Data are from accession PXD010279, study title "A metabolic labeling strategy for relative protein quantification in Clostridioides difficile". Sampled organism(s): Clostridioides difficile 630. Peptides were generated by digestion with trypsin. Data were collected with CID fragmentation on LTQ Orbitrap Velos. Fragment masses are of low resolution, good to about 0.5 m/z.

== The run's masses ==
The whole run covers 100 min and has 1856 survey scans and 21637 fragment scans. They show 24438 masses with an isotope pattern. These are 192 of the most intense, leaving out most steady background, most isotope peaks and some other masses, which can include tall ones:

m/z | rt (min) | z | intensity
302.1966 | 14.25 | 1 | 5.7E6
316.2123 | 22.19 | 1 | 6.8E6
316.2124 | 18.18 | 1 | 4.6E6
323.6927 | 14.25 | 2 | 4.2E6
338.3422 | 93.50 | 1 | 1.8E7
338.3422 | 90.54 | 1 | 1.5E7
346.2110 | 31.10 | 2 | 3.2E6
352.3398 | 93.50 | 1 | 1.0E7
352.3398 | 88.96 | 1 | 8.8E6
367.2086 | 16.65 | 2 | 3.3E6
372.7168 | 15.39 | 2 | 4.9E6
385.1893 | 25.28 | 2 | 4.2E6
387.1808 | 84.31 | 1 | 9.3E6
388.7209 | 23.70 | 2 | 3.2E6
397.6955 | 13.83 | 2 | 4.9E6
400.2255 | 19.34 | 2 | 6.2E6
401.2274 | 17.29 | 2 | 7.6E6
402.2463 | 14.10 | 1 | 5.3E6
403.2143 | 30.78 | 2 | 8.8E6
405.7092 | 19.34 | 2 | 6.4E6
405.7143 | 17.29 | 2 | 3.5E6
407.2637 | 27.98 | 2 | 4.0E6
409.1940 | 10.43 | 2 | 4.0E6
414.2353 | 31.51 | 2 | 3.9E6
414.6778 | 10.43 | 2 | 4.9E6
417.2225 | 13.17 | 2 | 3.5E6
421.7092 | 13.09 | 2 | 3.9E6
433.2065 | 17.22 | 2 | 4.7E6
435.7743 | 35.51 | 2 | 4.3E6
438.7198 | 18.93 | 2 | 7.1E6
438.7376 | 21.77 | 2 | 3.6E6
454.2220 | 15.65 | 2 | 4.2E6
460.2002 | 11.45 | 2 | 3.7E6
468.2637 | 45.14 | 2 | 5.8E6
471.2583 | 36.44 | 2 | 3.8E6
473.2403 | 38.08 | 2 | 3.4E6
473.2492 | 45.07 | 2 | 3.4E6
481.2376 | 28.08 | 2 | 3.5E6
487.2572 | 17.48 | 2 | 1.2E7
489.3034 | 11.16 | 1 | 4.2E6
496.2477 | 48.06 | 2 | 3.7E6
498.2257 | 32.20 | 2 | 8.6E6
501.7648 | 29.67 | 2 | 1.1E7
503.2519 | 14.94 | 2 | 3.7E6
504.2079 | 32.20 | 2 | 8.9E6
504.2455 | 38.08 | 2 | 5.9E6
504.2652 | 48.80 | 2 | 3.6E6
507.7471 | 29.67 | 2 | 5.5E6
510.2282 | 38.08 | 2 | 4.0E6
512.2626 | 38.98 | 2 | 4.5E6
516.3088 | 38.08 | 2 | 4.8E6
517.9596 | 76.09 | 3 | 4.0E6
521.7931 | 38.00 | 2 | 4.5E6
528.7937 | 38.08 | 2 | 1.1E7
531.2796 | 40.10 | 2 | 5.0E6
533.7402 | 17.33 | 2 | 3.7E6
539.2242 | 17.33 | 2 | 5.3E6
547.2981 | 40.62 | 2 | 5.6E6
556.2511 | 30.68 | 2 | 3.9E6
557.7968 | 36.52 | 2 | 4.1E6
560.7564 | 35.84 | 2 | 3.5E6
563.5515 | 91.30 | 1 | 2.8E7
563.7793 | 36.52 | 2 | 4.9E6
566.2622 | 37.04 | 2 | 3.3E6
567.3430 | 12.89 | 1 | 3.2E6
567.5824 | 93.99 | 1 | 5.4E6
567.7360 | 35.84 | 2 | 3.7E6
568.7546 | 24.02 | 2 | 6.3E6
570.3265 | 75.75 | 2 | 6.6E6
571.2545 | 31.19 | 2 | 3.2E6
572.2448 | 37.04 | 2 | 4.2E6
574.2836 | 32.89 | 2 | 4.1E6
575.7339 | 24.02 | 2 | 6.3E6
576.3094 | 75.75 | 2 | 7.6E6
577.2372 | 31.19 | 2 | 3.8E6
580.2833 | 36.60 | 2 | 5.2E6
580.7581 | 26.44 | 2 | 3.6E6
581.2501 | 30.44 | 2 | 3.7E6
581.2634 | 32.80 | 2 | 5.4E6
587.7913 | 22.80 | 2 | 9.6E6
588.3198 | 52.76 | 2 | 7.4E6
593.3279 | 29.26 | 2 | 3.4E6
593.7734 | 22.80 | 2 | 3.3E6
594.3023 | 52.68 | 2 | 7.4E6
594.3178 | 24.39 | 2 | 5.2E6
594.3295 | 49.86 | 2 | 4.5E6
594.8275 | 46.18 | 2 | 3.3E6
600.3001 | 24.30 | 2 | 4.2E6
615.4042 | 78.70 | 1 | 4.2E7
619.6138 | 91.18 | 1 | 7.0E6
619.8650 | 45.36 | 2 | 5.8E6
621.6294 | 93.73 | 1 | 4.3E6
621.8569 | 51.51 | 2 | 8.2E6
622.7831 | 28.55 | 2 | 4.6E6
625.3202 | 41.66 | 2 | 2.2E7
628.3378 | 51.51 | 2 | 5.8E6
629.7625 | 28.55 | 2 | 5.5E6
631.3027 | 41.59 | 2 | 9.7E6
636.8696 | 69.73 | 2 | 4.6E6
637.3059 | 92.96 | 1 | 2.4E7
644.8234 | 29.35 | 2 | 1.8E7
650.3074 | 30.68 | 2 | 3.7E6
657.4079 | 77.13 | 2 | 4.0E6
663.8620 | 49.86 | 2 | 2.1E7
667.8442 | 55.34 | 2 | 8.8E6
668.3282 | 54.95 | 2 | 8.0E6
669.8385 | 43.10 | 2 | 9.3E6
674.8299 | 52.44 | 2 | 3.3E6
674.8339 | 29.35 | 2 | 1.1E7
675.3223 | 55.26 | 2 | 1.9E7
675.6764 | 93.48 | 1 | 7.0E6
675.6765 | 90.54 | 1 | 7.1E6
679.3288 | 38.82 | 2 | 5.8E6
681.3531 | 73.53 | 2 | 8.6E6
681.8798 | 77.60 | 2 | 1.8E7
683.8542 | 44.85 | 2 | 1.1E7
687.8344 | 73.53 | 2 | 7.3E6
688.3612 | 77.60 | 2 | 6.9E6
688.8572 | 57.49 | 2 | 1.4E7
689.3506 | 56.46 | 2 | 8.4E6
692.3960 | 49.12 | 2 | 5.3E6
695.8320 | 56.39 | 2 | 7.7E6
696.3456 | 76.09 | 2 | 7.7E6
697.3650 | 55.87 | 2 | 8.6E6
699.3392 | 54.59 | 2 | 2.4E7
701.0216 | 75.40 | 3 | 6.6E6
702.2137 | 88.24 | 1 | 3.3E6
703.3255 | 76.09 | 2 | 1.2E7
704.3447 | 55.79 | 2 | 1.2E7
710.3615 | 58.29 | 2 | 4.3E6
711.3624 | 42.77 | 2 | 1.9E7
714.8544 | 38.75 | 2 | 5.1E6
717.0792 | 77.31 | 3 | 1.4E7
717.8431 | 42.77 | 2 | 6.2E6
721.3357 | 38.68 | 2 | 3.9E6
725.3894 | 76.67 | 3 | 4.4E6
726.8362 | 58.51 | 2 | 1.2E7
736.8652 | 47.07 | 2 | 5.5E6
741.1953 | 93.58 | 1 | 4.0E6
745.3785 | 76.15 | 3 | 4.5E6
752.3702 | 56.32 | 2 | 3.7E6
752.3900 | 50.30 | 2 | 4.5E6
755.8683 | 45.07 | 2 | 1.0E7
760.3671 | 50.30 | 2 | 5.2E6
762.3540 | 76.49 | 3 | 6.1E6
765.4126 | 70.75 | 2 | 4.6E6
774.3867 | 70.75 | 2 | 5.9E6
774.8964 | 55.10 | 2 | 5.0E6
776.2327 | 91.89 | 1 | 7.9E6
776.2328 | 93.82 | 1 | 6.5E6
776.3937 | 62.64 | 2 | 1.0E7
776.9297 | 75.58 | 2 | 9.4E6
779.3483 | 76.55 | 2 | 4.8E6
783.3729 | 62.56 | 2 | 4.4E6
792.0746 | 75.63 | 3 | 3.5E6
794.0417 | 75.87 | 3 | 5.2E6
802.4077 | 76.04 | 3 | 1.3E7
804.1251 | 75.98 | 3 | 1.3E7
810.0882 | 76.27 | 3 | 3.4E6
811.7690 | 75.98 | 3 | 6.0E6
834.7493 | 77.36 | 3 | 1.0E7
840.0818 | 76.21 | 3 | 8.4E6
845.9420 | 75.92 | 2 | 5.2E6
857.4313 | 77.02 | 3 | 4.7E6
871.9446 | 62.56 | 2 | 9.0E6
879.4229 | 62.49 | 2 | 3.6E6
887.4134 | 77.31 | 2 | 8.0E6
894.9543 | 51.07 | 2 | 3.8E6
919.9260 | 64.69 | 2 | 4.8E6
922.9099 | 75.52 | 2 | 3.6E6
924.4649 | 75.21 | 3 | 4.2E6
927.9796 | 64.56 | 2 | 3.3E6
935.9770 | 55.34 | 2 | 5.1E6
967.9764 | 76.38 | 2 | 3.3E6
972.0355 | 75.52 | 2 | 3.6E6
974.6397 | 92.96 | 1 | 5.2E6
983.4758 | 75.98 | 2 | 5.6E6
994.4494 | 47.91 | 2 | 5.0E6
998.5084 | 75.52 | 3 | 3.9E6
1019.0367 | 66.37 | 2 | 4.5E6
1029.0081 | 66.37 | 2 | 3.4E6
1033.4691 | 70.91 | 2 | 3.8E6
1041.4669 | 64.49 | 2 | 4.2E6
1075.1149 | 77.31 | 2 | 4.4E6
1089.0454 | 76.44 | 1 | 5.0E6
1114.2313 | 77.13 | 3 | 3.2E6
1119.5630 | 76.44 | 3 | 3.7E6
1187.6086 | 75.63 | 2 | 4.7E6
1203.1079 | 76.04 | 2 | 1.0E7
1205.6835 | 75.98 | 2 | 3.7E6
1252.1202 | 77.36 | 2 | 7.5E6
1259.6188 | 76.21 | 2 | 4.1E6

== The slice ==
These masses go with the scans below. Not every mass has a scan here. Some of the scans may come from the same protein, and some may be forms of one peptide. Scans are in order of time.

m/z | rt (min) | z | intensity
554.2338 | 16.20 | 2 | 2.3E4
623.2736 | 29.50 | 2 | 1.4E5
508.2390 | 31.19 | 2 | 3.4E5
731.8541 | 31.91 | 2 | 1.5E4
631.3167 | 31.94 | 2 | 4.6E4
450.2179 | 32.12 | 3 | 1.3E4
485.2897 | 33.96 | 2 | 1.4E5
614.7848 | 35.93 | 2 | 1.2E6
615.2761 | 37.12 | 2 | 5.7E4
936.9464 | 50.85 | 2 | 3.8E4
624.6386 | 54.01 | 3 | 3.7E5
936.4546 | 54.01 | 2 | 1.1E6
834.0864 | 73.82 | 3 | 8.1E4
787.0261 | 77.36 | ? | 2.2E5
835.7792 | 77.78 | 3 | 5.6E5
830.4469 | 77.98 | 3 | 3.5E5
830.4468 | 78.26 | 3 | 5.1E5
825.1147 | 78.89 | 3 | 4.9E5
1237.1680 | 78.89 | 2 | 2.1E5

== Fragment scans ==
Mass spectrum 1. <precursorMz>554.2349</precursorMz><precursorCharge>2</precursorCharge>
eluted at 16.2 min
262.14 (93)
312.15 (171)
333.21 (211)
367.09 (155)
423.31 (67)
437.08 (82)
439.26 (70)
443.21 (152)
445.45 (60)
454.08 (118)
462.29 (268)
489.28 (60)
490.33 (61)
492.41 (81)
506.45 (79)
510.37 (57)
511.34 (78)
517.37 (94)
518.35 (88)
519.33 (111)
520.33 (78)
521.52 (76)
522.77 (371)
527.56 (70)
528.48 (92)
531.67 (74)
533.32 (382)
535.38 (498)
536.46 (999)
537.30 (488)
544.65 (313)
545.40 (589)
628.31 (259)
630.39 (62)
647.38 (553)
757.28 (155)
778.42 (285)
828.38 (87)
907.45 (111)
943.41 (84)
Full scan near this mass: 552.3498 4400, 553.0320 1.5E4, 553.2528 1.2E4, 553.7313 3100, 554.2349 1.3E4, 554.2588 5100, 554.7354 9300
Interpretation: EAEMNAEADK (0.99)
Explained peaks:
262.14 y2
312.15 b3-H2O
333.21 y3
443.21 b4-H2O
462.29 y4
533.32 y5
545.40 parent-H2O++
628.31 b6-H2O
630.39 y6-NH3
647.38 y6
757.28 b7-H2O
778.42 y7
828.38 b8-H2O
907.45 y8
943.41 b9-H2O

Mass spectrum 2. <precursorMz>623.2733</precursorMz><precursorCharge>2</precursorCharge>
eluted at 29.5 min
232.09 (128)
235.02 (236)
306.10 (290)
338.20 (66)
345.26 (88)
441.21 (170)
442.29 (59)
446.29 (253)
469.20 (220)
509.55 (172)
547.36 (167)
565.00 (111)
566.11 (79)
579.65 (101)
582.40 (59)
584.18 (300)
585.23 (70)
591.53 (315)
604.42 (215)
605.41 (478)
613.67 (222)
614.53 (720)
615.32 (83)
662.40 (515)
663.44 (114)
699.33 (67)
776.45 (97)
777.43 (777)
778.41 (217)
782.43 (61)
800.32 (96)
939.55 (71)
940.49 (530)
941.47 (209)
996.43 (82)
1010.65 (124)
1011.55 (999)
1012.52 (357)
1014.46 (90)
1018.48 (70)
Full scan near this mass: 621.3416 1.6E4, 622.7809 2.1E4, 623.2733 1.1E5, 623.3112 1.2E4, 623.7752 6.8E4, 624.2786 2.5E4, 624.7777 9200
Interpretation: SM(ox)AYDN(deam)TTLGR (0.99)
Explained peaks:
232.09 y2
235.02 b2
306.10 b3
345.26 y3
441.21 a4
446.29 y4
469.20 b4
547.36 y5
584.18 b5
585.23 b5 isotope
614.53 parent-H2O++
662.40 y6
663.44 y6 isotope
699.33 b6
777.43 y7
778.41 y7 isotope
782.43 b7-H2O
800.32 b7
940.49 y8
941.47 y8 isotope
996.43 b9-H2O
1011.55 y9
1012.52 y9 isotope
1014.46 b9

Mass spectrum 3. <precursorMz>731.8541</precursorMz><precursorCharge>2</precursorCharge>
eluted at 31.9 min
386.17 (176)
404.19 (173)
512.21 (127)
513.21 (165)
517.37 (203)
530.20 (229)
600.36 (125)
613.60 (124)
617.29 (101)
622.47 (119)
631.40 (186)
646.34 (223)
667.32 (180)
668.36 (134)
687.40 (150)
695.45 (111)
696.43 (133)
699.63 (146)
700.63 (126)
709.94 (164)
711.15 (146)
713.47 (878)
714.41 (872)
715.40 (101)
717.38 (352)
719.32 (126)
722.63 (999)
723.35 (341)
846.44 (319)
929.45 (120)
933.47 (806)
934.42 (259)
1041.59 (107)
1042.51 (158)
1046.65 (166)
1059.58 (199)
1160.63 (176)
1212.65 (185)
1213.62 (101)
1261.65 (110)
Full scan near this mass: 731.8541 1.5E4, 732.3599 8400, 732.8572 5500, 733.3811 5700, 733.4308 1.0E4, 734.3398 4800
Interpretation: SNTNLSEAEIEQK (0.99)
Explained peaks:
386.17 y3-H2O
404.19 y3
512.21 b5-H2O
513.21 b5-NH3
517.37 y4
530.20 b5
600.36 b6-NH3
617.29 b6
622.47 y11-H2O++
631.40 y11++
646.34 y5
717.38 y6
722.63 parent-H2O++
846.44 y7
929.45 b9-NH3
933.47 y8
934.42 y8 isotope
1041.59 b10-H2O
1042.51 b10-NH3
1046.65 y9
1059.58 b10
1160.63 y10
1261.65 y11

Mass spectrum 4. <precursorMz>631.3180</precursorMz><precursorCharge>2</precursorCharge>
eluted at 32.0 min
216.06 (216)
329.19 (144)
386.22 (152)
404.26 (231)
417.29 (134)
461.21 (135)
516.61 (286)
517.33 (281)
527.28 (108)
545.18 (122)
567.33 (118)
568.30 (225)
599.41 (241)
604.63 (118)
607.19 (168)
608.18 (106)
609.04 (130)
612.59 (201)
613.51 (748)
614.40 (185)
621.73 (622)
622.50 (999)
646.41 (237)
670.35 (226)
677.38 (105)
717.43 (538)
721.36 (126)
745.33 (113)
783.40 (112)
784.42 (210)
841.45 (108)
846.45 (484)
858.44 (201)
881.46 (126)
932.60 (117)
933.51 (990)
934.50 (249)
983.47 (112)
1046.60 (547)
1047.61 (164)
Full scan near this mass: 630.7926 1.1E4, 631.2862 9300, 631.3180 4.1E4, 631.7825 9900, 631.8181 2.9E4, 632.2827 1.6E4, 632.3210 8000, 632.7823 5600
Against scan 3, this peptide measures about 201.07 Da lighter. Recurring here: that scan's y3, y4, y5, y6, y7, y8 and y9. Moved by the same mass: scan 3's b5 to 329.19 (b3 here), b10 to 858.44 (b8 here).
Interpretation: TNLSEAEIEQK (0.99)
Explained peaks:
216.06 b2
329.19 b3
386.22 y3-H2O
404.26 y3
517.33 y4
527.28 b5-H2O
545.18 b5
622.50 parent-H2O++
646.41 y5
717.43 y6
745.33 b7
841.45 b8-NH3
846.45 y7
858.44 b8
933.51 y8
934.50 y8 isotope
1046.60 y9
1047.61 y9 isotope

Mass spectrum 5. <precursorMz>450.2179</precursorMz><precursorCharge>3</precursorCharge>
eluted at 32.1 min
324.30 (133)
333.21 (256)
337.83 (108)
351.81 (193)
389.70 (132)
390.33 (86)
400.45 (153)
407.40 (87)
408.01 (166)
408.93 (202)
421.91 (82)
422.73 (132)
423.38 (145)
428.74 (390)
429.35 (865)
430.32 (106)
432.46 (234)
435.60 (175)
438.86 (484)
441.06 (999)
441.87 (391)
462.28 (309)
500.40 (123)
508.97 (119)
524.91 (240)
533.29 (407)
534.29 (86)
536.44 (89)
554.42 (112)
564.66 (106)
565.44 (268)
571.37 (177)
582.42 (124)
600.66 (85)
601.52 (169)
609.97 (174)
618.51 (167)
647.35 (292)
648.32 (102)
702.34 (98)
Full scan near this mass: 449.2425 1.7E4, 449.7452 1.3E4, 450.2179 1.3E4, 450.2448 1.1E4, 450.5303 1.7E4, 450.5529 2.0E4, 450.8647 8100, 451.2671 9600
Against scan 1, the neutral mass is about 241.18 Da heavier. Recurring here: scan 1's y3, y4, y5 and y6.
Interpretation: IKEAEMNAEADK (0.99)
Explained peaks:
324.30 y6++
333.21 y3
351.81 b6++
389.70 y7++
408.93 b7++
462.28 y4
508.97 b9++
533.29 y5
534.29 y5 isotope
554.42 y10++ or b5-NH3
571.37 b5
618.51 y11++
647.35 y6
648.32 y6 isotope
702.34 b6

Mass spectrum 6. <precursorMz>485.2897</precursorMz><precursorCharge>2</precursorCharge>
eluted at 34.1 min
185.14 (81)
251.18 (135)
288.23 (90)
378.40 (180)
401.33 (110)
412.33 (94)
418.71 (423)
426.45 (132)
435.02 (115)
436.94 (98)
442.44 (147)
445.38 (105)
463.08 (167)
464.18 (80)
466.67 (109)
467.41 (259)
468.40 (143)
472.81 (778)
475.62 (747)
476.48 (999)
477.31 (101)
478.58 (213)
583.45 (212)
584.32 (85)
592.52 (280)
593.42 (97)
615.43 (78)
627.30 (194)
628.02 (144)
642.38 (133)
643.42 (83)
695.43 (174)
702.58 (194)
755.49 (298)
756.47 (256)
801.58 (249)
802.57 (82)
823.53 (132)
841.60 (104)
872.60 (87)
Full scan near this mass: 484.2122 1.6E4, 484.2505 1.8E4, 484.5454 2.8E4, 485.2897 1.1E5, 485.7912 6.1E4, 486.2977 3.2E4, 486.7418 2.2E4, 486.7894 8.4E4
Interpretation: PAVQEAVKK (0.99)
Explained peaks:
378.40 b4-H2O
401.33 y7++
436.94 y8++
445.38 y4
476.48 parent-H2O++
695.43 b7
702.58 y6
801.58 y7
802.57 y7 isotope
823.53 b8
872.60 y8

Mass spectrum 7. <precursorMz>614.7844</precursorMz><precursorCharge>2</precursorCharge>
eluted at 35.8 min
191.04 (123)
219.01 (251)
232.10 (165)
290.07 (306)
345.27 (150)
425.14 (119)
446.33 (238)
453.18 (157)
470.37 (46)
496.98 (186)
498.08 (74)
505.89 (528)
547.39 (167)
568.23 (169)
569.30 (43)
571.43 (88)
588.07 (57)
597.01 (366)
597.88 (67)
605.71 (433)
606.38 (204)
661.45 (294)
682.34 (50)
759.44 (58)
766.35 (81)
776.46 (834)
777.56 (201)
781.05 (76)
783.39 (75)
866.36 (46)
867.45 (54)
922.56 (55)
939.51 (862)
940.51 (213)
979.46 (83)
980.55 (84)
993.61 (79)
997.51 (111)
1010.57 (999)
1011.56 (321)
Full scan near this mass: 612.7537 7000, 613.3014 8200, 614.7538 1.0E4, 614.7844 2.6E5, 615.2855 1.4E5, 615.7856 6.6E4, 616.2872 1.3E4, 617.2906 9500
Against scan 2, the neutral mass is about 16.98 Da lighter. Recurring here: that scan's y2, y3, y4 and y5. Moved by the same mass: that scan's b6 to 682.34, b7 to 783.39, b9 to 997.51.
Interpretation: SMAYDNTTLGR (0.99)
Explained peaks:
191.04 a2
219.01 b2
232.10 y2
290.07 b3
345.27 y3
446.33 y4
453.18 b4
470.37 y8++
496.98 y9-H2O++
505.89 y9++
547.39 y5
568.23 b5
569.30 b5 isotope
571.43 y10++
605.71 parent-H2O++
661.45 y6
682.34 b6
759.44 y7-NH3
766.35 b7-NH3
776.46 y7
777.56 y7 isotope
783.39 b7
866.36 b8-H2O
867.45 b8-NH3
922.56 y8-NH3
939.51 y8
940.51 y8 isotope
979.46 b9-H2O
980.55 b9-NH3
993.61 y9-NH3
997.51 b9
1010.57 y9
1011.56 y9 isotope

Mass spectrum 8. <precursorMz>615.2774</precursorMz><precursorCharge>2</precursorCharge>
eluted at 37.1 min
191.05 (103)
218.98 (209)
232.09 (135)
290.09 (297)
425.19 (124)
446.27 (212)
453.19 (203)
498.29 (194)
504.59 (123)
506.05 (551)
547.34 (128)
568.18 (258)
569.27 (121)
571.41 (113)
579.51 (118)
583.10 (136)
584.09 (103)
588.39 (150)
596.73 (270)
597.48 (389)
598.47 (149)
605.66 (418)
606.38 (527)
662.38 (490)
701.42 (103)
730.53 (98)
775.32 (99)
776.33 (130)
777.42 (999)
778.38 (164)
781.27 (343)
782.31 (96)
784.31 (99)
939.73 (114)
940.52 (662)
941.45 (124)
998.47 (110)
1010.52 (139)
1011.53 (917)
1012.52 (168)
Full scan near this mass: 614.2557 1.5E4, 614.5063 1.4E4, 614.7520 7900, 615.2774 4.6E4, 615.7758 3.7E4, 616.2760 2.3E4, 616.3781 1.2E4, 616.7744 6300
Compared with scan 7, the neutral mass is about 0.99 Da heavier. Recurring here: scan 7's b2, b3, b4, b5, y2, y4 and y5.
Interpretation: SMAYDN(deam)TTLGR (0.99)
Explained peaks:
191.05 a2
218.98 b2
232.09 y2
290.09 b3
425.19 a4
446.27 y4
453.19 b4
547.34 y5
568.18 b5
569.27 b5 isotope
606.38 parent-H2O++
662.38 y6
777.42 y7
778.38 y7 isotope
784.31 b7
940.52 y8
941.45 y8 isotope
998.47 b9
1011.53 y9
1012.52 y9 isotope

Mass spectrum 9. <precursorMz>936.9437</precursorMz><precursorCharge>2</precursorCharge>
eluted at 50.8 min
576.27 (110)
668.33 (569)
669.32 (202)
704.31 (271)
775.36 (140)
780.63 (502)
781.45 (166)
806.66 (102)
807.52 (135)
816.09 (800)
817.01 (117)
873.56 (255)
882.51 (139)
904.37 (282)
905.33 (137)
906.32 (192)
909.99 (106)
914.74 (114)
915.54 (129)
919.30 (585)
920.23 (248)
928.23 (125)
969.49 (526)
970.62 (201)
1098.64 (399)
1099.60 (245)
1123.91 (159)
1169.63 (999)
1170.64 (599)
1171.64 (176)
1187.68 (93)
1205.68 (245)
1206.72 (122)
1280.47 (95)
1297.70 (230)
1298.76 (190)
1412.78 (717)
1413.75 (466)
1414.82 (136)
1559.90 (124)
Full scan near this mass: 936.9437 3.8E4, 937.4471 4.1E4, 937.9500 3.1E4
Interpretation: IEAFN(deam)QAESTIYQTEK (0.95)
Explained peaks:
576.27 b5
668.33 y5
669.32 y5 isotope
704.31 b6
775.36 b7
780.63 y13++
781.45 y6
816.09 y14++
882.51 y7
904.37 b8
905.33 b8 isotope
928.23 parent-H2O++
969.49 y8
970.62 y8 isotope
1098.64 y9
1099.60 y9 isotope
1169.63 y10
1170.64 y10 isotope
1187.68 b11-H2O
1205.68 b11
1206.72 b11 isotope
1297.70 y11
1298.76 y11 isotope
1412.78 y12
1413.75 y12 isotope
1559.90 y13

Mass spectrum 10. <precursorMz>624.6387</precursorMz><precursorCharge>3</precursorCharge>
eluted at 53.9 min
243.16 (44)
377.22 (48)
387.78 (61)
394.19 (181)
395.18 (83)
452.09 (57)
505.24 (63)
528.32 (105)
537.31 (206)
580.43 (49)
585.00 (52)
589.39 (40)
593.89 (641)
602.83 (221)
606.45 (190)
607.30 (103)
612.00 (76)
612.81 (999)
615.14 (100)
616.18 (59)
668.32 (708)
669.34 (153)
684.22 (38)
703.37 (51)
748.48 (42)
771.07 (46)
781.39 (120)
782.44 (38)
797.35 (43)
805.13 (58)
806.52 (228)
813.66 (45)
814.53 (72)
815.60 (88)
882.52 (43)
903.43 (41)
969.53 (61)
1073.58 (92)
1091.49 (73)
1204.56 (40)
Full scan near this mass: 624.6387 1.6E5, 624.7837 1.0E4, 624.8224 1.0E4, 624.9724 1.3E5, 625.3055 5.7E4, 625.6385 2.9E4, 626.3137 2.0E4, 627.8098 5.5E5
Compared with scan 9, the neutral mass is about 0.98 Da lighter. Recurring here: scan 9's y5, y6, y7, y8 and y14++.
Interpretation: IEAFNQAESTIYQTEK (0.99)
Explained peaks:
243.16 b2
377.22 y3
505.24 y4
537.31 b10-H2O++
593.89 b11-H2O++
602.83 b11++
668.32 y5
669.34 y5 isotope
703.37 b6
748.48 b13++
781.39 y6
782.44 y6 isotope
806.52 y14-H2O++
815.60 y14++
882.52 y7
903.43 b8
969.53 y8
1073.58 b10-H2O
1091.49 b10
1204.56 b11

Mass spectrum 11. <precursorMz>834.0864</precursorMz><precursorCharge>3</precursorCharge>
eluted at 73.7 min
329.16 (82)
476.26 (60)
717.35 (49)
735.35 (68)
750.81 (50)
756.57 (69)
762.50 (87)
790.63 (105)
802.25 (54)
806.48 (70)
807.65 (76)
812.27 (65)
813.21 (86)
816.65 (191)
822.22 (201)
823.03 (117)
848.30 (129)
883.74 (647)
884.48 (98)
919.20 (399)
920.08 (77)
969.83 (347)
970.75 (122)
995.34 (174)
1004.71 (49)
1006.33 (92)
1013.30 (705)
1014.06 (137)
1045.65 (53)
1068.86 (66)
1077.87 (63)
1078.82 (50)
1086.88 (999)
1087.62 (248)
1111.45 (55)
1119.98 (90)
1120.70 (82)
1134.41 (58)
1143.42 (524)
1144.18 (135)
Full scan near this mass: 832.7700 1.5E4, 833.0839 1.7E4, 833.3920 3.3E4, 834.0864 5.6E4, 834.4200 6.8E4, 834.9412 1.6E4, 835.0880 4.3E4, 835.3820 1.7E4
Interpretation: SQIFSTAADNQTAVDIHVLQGER (0.90)
Explained peaks:
329.16 b3
476.26 b4
717.35 b7-H2O
735.35 b7
762.50 y21+++
790.63 y14++
806.48 b8
848.30 y15++
883.74 y16++
919.20 y17++
969.83 y18++
1006.33 b19++
1013.30 y19++
1086.88 y20++
1143.42 y21++

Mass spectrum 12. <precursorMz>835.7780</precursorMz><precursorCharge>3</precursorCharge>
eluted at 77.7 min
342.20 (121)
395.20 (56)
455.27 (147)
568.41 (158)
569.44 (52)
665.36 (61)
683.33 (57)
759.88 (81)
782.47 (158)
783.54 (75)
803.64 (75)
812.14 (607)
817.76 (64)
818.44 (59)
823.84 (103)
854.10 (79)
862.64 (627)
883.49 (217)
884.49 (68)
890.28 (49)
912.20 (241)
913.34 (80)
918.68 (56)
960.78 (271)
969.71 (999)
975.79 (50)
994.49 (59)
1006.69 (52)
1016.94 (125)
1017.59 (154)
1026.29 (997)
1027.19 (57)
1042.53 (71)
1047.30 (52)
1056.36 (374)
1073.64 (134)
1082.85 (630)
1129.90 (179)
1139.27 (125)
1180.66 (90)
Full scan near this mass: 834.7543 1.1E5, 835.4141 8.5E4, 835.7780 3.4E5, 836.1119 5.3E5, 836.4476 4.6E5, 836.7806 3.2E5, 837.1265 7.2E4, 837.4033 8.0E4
Interpretation: DLLLLDVTPLSLGIETM(ox)GNVM(ox)TK (0.99)
Explained peaks:
342.20 b3
395.20 y3
455.27 b4
568.41 b5
569.44 b5 isotope
683.33 b6
782.47 b7
783.54 b7 isotope
812.14 y15++
862.64 y16++
883.49 b8
884.49 b8 isotope
912.20 y17++ or b17-H2O++
969.71 y18++
1006.69 b19++
1016.94 y19-H2O++
1026.29 y19++
1042.53 y9
1056.36 b20++
1073.64 y20-H2O++
1082.85 y20++
1139.27 y21++
1180.66 b11

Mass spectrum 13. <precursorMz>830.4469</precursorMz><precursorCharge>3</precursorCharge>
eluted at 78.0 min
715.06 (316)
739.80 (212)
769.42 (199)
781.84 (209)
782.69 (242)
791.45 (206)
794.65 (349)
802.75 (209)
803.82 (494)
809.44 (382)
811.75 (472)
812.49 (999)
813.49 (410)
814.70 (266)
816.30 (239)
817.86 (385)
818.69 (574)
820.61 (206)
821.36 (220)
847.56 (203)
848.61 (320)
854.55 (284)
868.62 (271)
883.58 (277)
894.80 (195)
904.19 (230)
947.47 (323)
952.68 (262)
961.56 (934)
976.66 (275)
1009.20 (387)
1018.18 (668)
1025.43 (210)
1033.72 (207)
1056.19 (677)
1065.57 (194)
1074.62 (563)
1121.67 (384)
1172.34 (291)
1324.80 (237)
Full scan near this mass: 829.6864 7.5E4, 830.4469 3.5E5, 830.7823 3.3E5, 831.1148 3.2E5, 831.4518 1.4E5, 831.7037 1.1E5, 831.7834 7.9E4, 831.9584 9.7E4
Compared with scan 12, this peptide measures about 15.99 Da lighter. The peaks in common include scan 12's b8 and b20++. Moved by the same mass, divided by the ion's charge: scan 12's y15++ to 803.82, y16++ to 854.55, y18++ to 961.56, y19++ to 1018.18, y20++ to 1074.62.
Interpretation: DLLLLDVTPLSLGIETM(ox)GNVMTK (0.80) / DLLLLDVTPLSLGIETMGNVM(ox)TK (0.05)
The doubt is over which residue is modified.
Explained peaks (top candidate):
803.82 y15++
847.56 b16++
854.55 y16++
883.58 b8
904.19 y17++
952.68 y18-H2O++ or a9
961.56 y18++
1018.18 y19++
1056.19 b20++
1065.57 y20-H2O++ or a10
1074.62 y20++
1121.67 b21++
1172.34 b22++

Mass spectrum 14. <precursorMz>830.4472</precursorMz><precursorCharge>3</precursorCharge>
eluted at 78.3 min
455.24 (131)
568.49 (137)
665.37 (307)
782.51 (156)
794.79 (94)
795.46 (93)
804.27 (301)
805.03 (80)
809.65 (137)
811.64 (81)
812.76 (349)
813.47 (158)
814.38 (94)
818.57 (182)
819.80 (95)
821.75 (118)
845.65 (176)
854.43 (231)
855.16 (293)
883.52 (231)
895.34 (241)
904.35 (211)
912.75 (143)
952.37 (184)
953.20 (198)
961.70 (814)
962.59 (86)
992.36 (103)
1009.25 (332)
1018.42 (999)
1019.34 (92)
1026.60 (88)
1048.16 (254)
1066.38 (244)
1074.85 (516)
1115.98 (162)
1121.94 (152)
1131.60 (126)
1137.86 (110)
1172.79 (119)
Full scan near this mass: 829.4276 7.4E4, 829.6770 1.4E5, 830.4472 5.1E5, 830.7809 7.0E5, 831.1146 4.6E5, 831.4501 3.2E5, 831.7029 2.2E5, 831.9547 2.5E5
Against scan 12, this peptide measures about 15.99 Da lighter. Shared peaks include scan 12's b4, b5, b7 and b8. Shifted by that mass, divided by the ion's charge: that scan's b20++ to 1048.16, y9 to 1026.60, y15++ to 804.27, y16++ to 854.43, y18++ to 961.70.
Interpretation: DLLLLDVTPLSLGIETMGNVM(ox)TK (0.85) / DLLLLDVTPLSLGIETM(ox)GNVMTK (0.05)
The doubt is over which residue is modified.
Explained peaks (top candidate):
455.24 b4
568.49 b5
665.37 y6
782.51 b7
804.27 y15++
845.65 y16-H2O++
854.43 y16++
883.52 b8
904.35 y17++ or b17-H2O++
961.70 y18++
1018.42 y19++
1026.60 y9
1048.16 b20++
1074.85 y20++
1121.94 b21++
1131.60 y21++

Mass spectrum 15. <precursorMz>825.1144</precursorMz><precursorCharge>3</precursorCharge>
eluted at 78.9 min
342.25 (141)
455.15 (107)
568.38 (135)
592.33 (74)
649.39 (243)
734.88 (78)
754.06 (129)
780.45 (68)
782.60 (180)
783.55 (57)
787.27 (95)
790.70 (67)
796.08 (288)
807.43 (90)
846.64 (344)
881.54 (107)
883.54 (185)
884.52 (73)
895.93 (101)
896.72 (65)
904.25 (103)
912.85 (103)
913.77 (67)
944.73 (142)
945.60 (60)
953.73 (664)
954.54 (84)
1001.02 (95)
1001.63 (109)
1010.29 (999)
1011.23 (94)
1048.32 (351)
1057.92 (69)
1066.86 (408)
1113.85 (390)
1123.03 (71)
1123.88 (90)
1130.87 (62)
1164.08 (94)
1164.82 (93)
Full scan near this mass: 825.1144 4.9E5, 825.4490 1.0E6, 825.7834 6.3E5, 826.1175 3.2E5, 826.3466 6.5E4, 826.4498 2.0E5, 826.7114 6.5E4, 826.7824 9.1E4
Relative to scan 14, this peptide measures about 16.00 Da lighter. The peaks in common include that scan's b4, b5, b7, b8 and b20++. Shifted by that mass, divided by the ion's charge: scan 14's b21++ to 1113.85, y6 to 649.39, y15++ to 796.08, y16++ to 846.64, y18++ to 953.73.
Interpretation: DLLLLDVTPLSLGIETMGNVMTK (0.99)
Explained peaks:
342.25 b3
455.15 b4
568.38 b5
592.33 y5
649.39 y6
780.45 y7
782.60 b7
783.55 b7 isotope
796.08 y15++
846.64 y16++
881.54 y8
883.54 b8
884.52 b8 isotope
895.93 y17++
904.25 b17-H2O++
912.85 b17++
944.73 y18-H2O++
953.73 y18++
1001.02 y19-H2O++
1010.29 y19++ or y9
1048.32 b20++
1066.86 y20++
1113.85 b21++
1123.03 y21++
1164.08 b22++

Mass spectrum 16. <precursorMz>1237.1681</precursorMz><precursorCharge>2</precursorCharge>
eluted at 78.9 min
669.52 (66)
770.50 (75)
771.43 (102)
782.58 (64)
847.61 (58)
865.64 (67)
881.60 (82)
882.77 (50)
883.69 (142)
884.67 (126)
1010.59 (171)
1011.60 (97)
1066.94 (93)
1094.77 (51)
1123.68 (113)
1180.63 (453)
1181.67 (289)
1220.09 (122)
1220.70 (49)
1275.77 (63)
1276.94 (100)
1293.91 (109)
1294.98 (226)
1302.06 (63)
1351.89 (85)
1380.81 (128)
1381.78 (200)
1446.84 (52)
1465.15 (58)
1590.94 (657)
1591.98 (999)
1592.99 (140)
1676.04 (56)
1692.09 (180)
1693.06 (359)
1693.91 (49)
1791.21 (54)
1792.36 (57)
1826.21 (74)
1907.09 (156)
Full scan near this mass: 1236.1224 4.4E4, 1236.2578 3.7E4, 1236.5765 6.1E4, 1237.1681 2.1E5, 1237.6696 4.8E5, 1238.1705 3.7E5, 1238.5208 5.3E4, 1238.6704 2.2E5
Same neutral mass as scan 15, at another charge and at about the same time. The peaks in common include scan 15's b7, b8, y8 and y20++.
Interpretation: DLLLLDVTPLSLGIETMGNVMTK (0.99)
Explained peaks:
782.58 b7
865.64 b8-H2O
881.60 y8
882.77 y8 isotope
883.69 b8
1010.59 y9
1011.60 y9 isotope
1066.94 y20++
1123.68 y10
1180.63 y11
1181.67 y11 isotope
1275.77 y12-H2O
1293.91 b12
1380.81 y13
1590.94 y15
1676.04 b16-H2O
1692.09 y16
1791.21 y17
1792.36 y17 isotope

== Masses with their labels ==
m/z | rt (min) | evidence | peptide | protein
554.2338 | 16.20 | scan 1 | EAEMNAEADK | dnaK
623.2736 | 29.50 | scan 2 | SM(ox)AYDN(deam)TTLGR | dnaK
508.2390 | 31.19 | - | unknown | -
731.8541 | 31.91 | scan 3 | SNTNLSEAEIEQK | dnaK
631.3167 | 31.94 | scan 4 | TNLSEAEIEQK | dnaK
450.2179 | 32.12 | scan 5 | IKEAEMNAEADK | dnaK
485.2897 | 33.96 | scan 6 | PAVQEAVKK | dnaK
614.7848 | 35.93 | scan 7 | SMAYDNTTLGR | dnaK
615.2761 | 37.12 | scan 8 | SMAYDN(deam)TTLGR | dnaK
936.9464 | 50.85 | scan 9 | IEAFN(deam)QAESTIYQTEK | dnaK
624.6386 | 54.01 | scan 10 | IEAFNQAESTIYQTEK | dnaK
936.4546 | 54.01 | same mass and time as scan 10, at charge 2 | IEAFNQAESTIYQTEK | dnaK
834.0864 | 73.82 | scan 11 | SQIFSTAADNQTAVDIHVLQGER | dnaK
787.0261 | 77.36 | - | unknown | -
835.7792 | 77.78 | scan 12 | DLLLLDVTPLSLGIETM(ox)GNVM(ox)TK | dnaK
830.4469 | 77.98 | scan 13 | DLLLLDVTPLSLGIETM(ox)GNVMTK (site uncertain) | dnaK
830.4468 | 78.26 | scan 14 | DLLLLDVTPLSLGIETMGNVM(ox)TK (site uncertain) | dnaK
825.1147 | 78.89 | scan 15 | DLLLLDVTPLSLGIETMGNVMTK | dnaK
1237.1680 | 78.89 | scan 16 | DLLLLDVTPLSLGIETMGNVMTK | dnaK

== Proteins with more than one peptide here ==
- Scans 1, 2, 3, 4, 5, 6, 7, 8, 9, 10, 11, 12, 13, 14, 15 and 16: 9 peptides of Chaperone protein DnaK (dnaK, Q182E8). These scans cover residues 319-327, 360-382, 395-428, 475-499 and 505-520 of its 615 residues.